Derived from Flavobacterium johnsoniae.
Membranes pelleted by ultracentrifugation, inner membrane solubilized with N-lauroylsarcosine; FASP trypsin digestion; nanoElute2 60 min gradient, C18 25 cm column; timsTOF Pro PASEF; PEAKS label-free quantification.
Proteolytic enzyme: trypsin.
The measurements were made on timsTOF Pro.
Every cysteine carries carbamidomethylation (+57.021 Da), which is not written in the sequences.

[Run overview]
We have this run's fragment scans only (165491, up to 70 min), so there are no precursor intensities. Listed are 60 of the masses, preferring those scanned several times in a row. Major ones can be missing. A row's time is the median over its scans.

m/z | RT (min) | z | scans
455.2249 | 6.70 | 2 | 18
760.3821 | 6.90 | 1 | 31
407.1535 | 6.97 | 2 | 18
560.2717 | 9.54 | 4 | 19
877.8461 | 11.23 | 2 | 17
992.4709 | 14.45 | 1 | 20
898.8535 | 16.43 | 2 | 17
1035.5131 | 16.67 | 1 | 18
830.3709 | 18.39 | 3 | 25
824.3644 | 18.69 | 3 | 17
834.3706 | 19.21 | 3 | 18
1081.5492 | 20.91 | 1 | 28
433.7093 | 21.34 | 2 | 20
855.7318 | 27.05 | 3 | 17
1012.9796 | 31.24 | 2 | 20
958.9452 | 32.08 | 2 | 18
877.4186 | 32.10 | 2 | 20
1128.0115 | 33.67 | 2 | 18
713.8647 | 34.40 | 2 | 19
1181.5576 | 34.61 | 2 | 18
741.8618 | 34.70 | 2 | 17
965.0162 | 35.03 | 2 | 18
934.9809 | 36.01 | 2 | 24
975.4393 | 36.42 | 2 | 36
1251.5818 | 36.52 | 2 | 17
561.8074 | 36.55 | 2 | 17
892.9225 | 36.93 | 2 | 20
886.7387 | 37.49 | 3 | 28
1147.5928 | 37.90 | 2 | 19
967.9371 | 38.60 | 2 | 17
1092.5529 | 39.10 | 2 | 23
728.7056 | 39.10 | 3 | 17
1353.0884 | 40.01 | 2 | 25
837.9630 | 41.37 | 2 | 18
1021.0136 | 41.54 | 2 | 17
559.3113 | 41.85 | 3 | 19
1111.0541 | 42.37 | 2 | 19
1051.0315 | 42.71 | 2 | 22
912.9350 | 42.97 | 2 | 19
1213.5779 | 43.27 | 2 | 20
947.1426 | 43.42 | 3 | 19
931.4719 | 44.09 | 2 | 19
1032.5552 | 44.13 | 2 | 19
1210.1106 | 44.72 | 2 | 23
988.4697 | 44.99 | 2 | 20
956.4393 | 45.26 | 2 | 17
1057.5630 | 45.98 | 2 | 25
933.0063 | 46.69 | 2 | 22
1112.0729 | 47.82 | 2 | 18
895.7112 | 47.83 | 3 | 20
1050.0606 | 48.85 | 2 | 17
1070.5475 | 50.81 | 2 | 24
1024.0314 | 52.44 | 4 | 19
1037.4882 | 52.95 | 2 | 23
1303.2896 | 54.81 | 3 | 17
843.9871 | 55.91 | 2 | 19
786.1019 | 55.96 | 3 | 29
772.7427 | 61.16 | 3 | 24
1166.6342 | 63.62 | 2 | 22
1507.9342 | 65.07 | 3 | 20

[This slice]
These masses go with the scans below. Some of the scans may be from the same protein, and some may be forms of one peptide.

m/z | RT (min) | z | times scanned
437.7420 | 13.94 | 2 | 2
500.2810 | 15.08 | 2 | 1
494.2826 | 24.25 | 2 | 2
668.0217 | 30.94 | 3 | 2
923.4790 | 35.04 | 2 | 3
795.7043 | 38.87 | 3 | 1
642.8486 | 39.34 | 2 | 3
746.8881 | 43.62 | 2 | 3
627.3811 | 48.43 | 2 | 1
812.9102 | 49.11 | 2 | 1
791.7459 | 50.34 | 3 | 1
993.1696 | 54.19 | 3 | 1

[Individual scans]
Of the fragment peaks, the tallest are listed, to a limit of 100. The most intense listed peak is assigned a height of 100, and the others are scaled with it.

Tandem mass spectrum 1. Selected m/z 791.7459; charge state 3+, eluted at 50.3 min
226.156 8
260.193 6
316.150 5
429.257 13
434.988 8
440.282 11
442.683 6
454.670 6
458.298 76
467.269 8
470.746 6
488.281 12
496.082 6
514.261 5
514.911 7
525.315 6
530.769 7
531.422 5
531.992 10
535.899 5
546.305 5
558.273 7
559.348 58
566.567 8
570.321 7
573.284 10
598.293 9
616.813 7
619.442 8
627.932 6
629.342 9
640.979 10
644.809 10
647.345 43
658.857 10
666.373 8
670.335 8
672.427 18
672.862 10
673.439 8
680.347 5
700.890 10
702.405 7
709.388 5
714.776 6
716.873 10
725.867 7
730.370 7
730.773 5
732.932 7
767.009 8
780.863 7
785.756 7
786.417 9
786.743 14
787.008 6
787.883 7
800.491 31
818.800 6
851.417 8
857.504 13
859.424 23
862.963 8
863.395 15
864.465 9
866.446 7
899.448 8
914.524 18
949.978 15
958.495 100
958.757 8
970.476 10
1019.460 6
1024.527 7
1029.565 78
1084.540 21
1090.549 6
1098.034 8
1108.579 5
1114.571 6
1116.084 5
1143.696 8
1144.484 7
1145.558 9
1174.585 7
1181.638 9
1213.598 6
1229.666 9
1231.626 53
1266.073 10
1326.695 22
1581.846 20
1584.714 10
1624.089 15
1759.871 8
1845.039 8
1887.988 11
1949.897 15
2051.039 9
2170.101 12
Labelled peaks:
- 260.19: y2
- 458.30: y4
- 559.35: y5
- 672.43: y6
- 800.49: y7
- 857.50: y8
- 429.26: y8²⁺
- 914.52: y9
- 1029.57: y10
- 1229.67: y12
- 546.31: b4
- 647.35: b5
- 859.42: b7
- 958.50: b8
- 1231.63: b10
- 672.86: b11²⁺
- 730.37: b12²⁺
- 851.42: b15²⁺
- 440.28: y4-H2O
- 629.34: b5-H2O
- 470.75: b8-H2O²⁺
- 1213.60: b10-H2O
- 1326.70: b11-H2O
- 899.45: b16-NH3²⁺
- 949.98: b17-NH3²⁺
- 785.76: prec-H2O³⁺
- 316.15: internal SID
Candidate: RFELTPDVWSIDGGQLTPTLK
P(correct): 90%
Protein: AMP-dependent synthetase and ligase (Fjoh_4728, A5FAN8)

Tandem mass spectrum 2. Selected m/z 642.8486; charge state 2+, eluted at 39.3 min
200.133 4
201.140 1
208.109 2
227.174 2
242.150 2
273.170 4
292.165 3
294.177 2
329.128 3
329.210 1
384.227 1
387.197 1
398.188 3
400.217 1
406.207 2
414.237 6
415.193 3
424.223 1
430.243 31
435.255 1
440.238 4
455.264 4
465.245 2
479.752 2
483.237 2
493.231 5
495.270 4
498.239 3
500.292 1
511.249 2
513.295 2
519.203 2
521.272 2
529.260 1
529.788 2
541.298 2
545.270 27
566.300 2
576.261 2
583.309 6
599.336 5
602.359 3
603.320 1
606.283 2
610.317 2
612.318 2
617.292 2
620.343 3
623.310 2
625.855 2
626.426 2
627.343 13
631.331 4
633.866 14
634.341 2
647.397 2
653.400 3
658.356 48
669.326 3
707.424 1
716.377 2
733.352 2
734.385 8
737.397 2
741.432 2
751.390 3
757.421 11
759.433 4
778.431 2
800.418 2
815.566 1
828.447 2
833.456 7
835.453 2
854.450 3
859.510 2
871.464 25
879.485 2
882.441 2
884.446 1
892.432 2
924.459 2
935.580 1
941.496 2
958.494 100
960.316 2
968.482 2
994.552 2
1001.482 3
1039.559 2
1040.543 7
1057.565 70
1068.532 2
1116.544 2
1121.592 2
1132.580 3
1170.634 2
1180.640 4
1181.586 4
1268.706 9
Labelled peaks:
- 430.24: y4
- 545.27: y5
- 658.36: y6
- 757.42: y7
- 871.46: y8
- 958.49: y9
- 479.75: y9²⁺
- 1057.57: y10
- 1170.63: y11
- 414.24: b4
- 627.34: b6
- 854.45: y8-NH3
- 1039.56: y10-H2O
- 1040.54: y10-NH3
- 511.25: b5-NH3
- 610.32: b6-NH3
- 634.34: prec-NH3²⁺
- 400.22: internal VSNV
Candidate: NIVSNVLDSAPR
P(correct): 99%
Protein: AMP-dependent synthetase and ligase (Fjoh_4728, A5FAN8)

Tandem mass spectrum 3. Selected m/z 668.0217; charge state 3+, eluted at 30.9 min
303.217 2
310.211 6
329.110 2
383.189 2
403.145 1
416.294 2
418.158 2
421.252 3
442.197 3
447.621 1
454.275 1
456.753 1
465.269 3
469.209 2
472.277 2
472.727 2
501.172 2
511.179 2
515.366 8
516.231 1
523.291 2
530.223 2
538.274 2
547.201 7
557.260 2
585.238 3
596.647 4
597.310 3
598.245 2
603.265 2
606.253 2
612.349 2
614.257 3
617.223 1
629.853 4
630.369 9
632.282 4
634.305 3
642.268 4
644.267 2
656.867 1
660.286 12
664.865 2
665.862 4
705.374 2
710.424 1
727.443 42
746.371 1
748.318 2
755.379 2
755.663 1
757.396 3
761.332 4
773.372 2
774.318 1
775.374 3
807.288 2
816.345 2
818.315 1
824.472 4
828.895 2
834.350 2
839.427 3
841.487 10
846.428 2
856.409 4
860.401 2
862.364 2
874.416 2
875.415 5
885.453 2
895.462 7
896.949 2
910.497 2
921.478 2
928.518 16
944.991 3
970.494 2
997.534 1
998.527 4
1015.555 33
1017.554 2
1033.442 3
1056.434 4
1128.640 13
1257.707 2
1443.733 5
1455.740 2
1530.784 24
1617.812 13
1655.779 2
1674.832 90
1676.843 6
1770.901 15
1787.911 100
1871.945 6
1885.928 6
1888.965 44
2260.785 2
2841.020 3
Labelled peaks:
- 303.22: y2
- 416.29: y3
- 515.37: y4
- 727.44: y6
- 841.49: y7
- 421.25: y7²⁺
- 928.52: y8
- 1015.56: y9
- 1128.64: y10
- 664.87: y12²⁺
- 1443.73: y13
- 1530.78: y14
- 1617.81: y15
- 1674.83: y16
- 1787.91: y17
- 596.65: y17³⁺
- 1888.97: y18
- 944.99: y18²⁺
- 472.28: b5
- 874.42: b9
- 710.42: y6-NH3
- 824.47: y7-NH3
- 910.50: y8-H2O
- 997.53: y9-H2O
- 998.53: y9-NH3
- 1770.90: y17-NH3
- 885.45: y17-H2O²⁺
- 1871.95: y18-NH3
- 310.21: b3-H2O
- 454.28: b5-H2O
- 856.41: b9-H2O
- 403.15: internal SDAE
Candidate: ITLGSSDAEISSNPDVIKR
P(correct): 99%
Protein: AMP-dependent synthetase and ligase (Fjoh_4728, A5FAN8)

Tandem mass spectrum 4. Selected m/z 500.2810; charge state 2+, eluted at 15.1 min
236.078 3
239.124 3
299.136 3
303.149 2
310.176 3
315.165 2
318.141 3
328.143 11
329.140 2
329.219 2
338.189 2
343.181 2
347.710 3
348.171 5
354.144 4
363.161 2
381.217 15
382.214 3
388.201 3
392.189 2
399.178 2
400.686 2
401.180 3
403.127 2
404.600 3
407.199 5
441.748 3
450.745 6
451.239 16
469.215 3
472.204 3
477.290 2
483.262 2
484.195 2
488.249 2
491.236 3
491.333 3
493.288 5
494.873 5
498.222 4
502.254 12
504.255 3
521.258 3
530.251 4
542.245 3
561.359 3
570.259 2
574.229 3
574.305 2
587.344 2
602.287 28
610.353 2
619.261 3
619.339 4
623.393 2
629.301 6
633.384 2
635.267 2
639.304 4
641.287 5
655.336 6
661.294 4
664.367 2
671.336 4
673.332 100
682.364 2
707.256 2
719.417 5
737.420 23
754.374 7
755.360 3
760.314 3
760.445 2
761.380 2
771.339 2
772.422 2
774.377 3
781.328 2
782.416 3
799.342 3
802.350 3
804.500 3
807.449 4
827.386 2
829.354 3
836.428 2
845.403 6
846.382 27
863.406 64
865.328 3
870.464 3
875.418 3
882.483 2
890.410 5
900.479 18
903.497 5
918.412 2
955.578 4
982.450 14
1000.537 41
Labelled peaks:
- 381.22: y3
- 737.42: y6
- 900.48: y7
- 450.75: y7²⁺
- 619.34: b5
- 310.18: b5²⁺
- 782.42: b6
- 719.42: y6-H2O
- 882.48: y7-H2O
- 441.75: y7-H2O²⁺
- 488.25: b4-H2O
- 836.43: b7-NH3
Candidate: VYDKIYAK
P(correct): 90%
Protein: AMP-dependent synthetase and ligase (Fjoh_4728, A5FAN8)

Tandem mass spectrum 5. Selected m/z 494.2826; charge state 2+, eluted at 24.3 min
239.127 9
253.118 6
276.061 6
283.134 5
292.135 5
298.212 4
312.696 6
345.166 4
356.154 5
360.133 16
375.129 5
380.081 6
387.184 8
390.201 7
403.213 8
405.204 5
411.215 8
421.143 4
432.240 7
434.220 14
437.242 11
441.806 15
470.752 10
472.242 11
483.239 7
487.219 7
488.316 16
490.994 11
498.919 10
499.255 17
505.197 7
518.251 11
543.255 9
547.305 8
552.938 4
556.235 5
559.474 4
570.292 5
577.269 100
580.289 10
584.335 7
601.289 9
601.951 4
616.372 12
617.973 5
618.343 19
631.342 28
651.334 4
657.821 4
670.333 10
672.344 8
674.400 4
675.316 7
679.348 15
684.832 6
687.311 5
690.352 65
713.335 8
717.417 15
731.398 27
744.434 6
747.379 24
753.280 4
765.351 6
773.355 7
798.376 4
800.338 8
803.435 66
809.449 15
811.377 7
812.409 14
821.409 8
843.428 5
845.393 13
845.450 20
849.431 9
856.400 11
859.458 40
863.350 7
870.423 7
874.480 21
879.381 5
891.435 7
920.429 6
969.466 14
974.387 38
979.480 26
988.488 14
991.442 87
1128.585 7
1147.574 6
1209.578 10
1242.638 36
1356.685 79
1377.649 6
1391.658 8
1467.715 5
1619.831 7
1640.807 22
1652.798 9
Labelled peaks:
- 577.27: y5
- 690.35: y6
- 803.44: y7
- 874.48: y8
- 298.21: b3
- 672.34: y6-H2O
Candidate: IALISSNNR
P(correct): 75%
Protein: AMP-dependent synthetase and ligase (Fjoh_4728, A5FAN8), if the peptide is right

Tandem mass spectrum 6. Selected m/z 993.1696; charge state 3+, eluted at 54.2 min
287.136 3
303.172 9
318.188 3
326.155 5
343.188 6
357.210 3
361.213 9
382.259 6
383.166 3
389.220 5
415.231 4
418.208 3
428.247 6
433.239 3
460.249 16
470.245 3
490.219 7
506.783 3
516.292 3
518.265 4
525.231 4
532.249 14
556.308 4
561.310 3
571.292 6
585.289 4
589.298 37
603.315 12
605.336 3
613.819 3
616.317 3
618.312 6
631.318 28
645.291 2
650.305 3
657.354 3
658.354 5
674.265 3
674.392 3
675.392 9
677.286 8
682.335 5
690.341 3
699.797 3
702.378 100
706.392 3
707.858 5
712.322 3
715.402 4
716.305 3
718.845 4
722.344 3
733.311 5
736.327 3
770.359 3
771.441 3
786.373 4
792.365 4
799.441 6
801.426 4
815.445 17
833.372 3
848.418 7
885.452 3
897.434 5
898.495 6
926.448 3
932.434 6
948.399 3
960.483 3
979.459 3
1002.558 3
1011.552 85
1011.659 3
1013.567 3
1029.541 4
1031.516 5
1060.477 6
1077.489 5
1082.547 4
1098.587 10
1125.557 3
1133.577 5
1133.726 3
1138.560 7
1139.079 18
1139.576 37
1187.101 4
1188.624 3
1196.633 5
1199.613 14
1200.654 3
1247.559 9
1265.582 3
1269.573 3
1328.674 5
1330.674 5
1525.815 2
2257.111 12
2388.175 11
Labelled peaks:
- 303.17: y2
- 418.21: y3
- 532.25: y4
- 631.32: y5
- 815.45: y7
- 1011.55: y9
- 1098.59: y10
- 1328.67: y12
- 1138.56: y21²⁺
- 1330.67: y25²⁺
- 389.22: b4
- 460.25: b5
- 589.30: b6
- 702.38: b7
- 799.44: b8
- 898.50: b9
- 1029.54: b10
- 1525.82: y14-NH3
- 1031.52: y19-H2O²⁺
- 571.29: b6-H2O
- 771.44: a8
Candidate: VFAAAEIPVMEGYGLTETSPVIAVNDQR
P(correct): 99%
Protein: AMP-dependent synthetase and ligase (Fjoh_4728, A5FAN8)

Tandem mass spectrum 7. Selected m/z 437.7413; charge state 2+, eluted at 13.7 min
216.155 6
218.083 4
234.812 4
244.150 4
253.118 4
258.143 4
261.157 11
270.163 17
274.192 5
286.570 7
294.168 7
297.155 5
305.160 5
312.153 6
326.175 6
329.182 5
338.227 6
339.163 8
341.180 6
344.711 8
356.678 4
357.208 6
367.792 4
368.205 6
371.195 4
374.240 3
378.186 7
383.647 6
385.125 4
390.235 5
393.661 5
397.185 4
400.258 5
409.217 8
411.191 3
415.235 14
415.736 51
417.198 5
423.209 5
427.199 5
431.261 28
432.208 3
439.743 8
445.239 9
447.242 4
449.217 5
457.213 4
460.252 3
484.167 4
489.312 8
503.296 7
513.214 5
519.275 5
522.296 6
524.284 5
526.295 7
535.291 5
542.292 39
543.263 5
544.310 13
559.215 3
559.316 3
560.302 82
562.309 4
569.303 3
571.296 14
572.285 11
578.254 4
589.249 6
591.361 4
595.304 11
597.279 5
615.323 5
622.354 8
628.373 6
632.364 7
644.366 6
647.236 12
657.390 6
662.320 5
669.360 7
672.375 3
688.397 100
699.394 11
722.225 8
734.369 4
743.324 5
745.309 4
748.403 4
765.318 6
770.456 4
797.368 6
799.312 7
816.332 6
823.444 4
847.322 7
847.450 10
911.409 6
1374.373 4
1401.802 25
Labelled peaks:
- 261.16: y3
- 374.24: y4
- 431.26: y5
- 560.30: y6
- 688.40: y7
- 357.21: y4-NH3
- 542.29: y6-H2O
- 427.20: b3-NH3
Candidate: WKEGLGGK
P(correct): 85%
Protein: AMP-dependent synthetase and ligase (Fjoh_4728, A5FAN8)

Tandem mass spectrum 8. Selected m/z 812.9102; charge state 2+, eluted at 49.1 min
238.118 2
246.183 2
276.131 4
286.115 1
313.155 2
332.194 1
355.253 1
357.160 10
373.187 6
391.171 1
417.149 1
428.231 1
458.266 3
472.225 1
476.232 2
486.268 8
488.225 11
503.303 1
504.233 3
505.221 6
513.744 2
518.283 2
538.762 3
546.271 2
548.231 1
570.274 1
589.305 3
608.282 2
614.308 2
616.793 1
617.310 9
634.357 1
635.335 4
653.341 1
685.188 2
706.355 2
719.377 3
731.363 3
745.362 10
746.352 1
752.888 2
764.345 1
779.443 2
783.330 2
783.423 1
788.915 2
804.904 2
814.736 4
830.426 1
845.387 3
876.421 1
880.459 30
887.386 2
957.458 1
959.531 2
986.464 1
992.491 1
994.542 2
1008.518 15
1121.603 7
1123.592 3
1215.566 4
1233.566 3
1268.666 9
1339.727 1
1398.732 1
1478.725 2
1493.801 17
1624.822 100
Labelled peaks:
- 246.18: y2
- 880.46: y7
- 1008.52: y8
- 1121.60: y9
- 1268.67: y10
- 1339.73: y11
- 1493.80: y13
- 357.16: b4
- 504.23: b5
- 617.31: b6
- 745.36: b7
- 1478.73: b13
- 1215.57: b11-NH3
- 476.23: a5
- 1624.82: prec
- 373.19: internal PGAF
Candidate: MPGAFIQPNFEFVK
P(correct): 99%
Protein: AMP-dependent synthetase and ligase (Fjoh_4728, A5FAN8)

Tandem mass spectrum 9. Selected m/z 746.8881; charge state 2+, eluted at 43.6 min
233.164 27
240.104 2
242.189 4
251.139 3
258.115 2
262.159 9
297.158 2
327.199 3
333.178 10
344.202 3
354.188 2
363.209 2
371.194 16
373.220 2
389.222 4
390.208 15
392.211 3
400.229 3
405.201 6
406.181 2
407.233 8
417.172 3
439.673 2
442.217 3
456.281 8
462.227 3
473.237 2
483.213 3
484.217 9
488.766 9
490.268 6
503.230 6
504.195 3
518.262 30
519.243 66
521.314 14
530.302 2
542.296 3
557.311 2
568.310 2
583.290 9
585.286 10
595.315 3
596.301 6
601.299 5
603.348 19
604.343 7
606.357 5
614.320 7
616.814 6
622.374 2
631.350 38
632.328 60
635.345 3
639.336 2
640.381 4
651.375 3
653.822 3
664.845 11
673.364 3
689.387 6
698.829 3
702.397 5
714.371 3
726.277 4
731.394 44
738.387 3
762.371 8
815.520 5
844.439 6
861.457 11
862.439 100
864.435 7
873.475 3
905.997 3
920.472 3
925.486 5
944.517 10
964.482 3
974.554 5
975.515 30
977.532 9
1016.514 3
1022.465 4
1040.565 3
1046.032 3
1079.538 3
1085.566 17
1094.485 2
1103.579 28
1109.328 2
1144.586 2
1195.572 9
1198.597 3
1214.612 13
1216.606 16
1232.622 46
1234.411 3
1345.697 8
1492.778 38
Labelled peaks:
- 333.18: y3
- 462.23: y4
- 519.24: y5
- 632.33: y6
- 731.39: y7
- 862.44: y8
- 975.52: y9
- 1103.58: y10
- 1232.62: y11
- 616.81: y11²⁺
- 1345.70: y12
- 673.36: y12²⁺
- 390.21: b3
- 518.26: b4
- 631.35: b5
- 861.46: b7
- 974.55: b8
- 714.37: y7-NH3
- 1085.57: y10-H2O
- 1214.61: y11-H2O
- 664.85: y12-NH3²⁺
- 614.32: b5-NH3
- 844.44: b7-NH3
- 233.16: a2
- 490.27: a4
- 603.35: a5
- 738.39: prec-NH3²⁺
- 1492.78: prec
- 344.20: internal IMV
- 371.19: internal IEQ
Candidate: FIEQIMVIGEGEK
P(correct): 99%
Protein: AMP-dependent synthetase and ligase (Fjoh_4728, A5FAN8)

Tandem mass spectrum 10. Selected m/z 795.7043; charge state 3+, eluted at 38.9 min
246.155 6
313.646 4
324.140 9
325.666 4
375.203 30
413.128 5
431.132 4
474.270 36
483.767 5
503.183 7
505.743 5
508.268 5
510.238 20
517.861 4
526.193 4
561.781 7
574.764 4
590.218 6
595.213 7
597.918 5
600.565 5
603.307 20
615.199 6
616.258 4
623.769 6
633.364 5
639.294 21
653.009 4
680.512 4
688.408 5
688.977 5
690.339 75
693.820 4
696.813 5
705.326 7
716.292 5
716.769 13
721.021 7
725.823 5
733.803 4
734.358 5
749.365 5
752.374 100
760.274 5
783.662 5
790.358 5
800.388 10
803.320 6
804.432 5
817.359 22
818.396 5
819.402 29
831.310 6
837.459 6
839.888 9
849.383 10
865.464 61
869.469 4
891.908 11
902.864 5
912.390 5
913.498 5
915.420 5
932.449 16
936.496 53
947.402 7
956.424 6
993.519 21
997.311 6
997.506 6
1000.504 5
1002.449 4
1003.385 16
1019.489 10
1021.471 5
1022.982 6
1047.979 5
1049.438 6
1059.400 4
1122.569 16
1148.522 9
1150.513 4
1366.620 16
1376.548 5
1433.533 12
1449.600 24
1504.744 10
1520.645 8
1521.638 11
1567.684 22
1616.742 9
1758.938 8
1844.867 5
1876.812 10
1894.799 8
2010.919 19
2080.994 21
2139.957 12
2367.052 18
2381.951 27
Labelled peaks:
- 246.16: y2
- 375.20: y3
- 474.27: y4
- 603.31: y5
- 690.34: y6
- 818.40: y7
- 932.45: y8
- 1019.49: y9
- 510.24: y9²⁺
- 1148.52: y10
- 574.76: y10²⁺
- 1449.60: y13
- 1520.65: y14
- 817.36: y15²⁺
- 324.14: b2
- 639.29: b5
- 752.37: b6
- 865.46: b7
- 936.50: b8
- 993.52: b9
- 1122.57: b10
- 561.78: b10²⁺
- 1366.62: b12
- 1567.68: b14
- 891.91: b16²⁺
- 956.42: b17²⁺
- 2010.92: b18
- 2139.96: b19
- 800.39: y7-H2O
- 915.42: y8-NH3
- 1002.45: y9-NH3
- 623.77: y11-NH3²⁺
- 716.29: y13-H2O²⁺
- 1022.98: y19-NH3²⁺
- 734.36: b6-H2O
- 1894.80: b17-NH3
- 947.40: b17-H2O²⁺
- 837.46: a7
- 1521.64: y14 13C
Candidate: HWSDLLLAGEDESNQSEVEAR
P(correct): 99%
Protein: AMP-dependent synthetase and ligase (Fjoh_4728, A5FAN8)

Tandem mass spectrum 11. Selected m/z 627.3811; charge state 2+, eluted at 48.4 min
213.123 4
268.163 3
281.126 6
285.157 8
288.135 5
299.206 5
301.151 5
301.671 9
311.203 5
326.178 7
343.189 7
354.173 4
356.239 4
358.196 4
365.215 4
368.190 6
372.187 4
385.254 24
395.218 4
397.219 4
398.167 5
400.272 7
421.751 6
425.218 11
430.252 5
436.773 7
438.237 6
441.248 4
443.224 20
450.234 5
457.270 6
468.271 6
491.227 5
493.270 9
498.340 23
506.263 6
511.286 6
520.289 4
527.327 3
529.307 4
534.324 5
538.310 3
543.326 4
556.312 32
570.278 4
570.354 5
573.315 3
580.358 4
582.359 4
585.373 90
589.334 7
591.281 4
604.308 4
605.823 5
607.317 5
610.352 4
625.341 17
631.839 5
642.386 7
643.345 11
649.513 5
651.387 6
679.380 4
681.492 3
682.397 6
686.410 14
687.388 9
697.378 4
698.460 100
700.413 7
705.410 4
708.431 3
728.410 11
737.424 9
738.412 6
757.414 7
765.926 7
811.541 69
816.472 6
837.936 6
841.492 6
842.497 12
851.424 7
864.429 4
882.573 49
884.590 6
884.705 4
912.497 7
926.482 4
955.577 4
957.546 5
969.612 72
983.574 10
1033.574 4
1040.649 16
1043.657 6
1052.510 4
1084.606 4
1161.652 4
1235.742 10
Labelled peaks: none
Candidate: none found

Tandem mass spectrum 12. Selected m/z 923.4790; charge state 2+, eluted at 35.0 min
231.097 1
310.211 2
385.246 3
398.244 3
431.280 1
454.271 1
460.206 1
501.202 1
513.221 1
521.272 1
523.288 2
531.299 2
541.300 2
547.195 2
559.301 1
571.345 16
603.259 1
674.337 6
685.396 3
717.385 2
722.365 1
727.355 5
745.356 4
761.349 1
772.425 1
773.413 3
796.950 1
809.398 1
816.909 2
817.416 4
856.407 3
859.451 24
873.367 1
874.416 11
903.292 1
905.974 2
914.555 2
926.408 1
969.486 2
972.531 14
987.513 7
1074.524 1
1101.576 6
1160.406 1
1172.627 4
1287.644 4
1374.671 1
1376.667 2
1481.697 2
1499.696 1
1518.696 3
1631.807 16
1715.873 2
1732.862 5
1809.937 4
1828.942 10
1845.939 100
Against scan 3, this peptide measures about 156.10 Da lighter. Recurring here: that scan's b9. Shifted by that mass: that scan's y6 to 571.35 (y5 here), y7 to 685.40 (y6 here), y8 to 772.43 (y7 here), y9 to 859.45 (y8 here), y10 to 972.53 (y9 here).
Labelled peaks:
- 571.35: y5
- 685.40: y6
- 772.43: y7
- 859.45: y8
- 972.53: y9
- 1101.58: y10
- 1172.63: y11
- 1287.64: y12
- 1374.67: y13
- 1631.81: y16
- 1732.86: y17
- 385.25: b4
- 559.30: b6
- 674.34: b7
- 874.42: b9
- 987.51: b10
- 1074.52: b11
- 722.37: y14-H2O²⁺
- 310.21: b3-H2O
- 454.27: b5-H2O
- 541.30: b6-H2O
- 727.36: b8-H2O
- 856.41: b9-H2O
- 969.49: b10-H2O
- 1845.94: prec
Candidate: ITLGSSDAEISSNPDVIK
P(correct): 99%
Protein: AMP-dependent synthetase and ligase (Fjoh_4728, A5FAN8)

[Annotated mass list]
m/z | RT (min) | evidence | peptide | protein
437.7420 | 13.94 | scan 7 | WKEGLGGK | AMP-dependent synthetase and ligase (A5FAN8)
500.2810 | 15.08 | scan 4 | VYDKIYAK | AMP-dependent synthetase and ligase (A5FAN8)
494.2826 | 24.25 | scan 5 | IALISSNNR (uncertain) | AMP-dependent synthetase and ligase (A5FAN8), if the peptide is right
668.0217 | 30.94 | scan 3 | ITLGSSDAEISSNPDVIKR | AMP-dependent synthetase and ligase (A5FAN8)
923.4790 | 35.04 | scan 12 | ITLGSSDAEISSNPDVIK | AMP-dependent synthetase and ligase (A5FAN8)
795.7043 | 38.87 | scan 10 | HWSDLLLAGEDESNQSEVEAR | AMP-dependent synthetase and ligase (A5FAN8)
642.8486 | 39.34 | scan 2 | NIVSNVLDSAPR | AMP-dependent synthetase and ligase (A5FAN8)
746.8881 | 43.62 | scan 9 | FIEQIMVIGEGEK | AMP-dependent synthetase and ligase (A5FAN8)
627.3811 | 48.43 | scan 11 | no label | -
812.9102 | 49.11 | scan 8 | MPGAFIQPNFEFVK | AMP-dependent synthetase and ligase (A5FAN8)
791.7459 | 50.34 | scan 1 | RFELTPDVWSIDGGQLTPTLK | AMP-dependent synthetase and ligase (A5FAN8)
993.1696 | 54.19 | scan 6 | VFAAAEIPVMEGYGLTETSPVIAVNDQR | AMP-dependent synthetase and ligase (A5FAN8)

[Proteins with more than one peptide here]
- Scans 1, 2, 3, 4, 6, 7, 8, 9, 10 and 12: 10 peptides of AMP-dependent synthetase and ligase (Fjoh_4728, A5FAN8). These scans cover residues 146-166, 197-208, 274-281, 328-335, 353-380, 479-505, 513-531 and 551-571 of its 592 residues. Scan 5 may belong here too.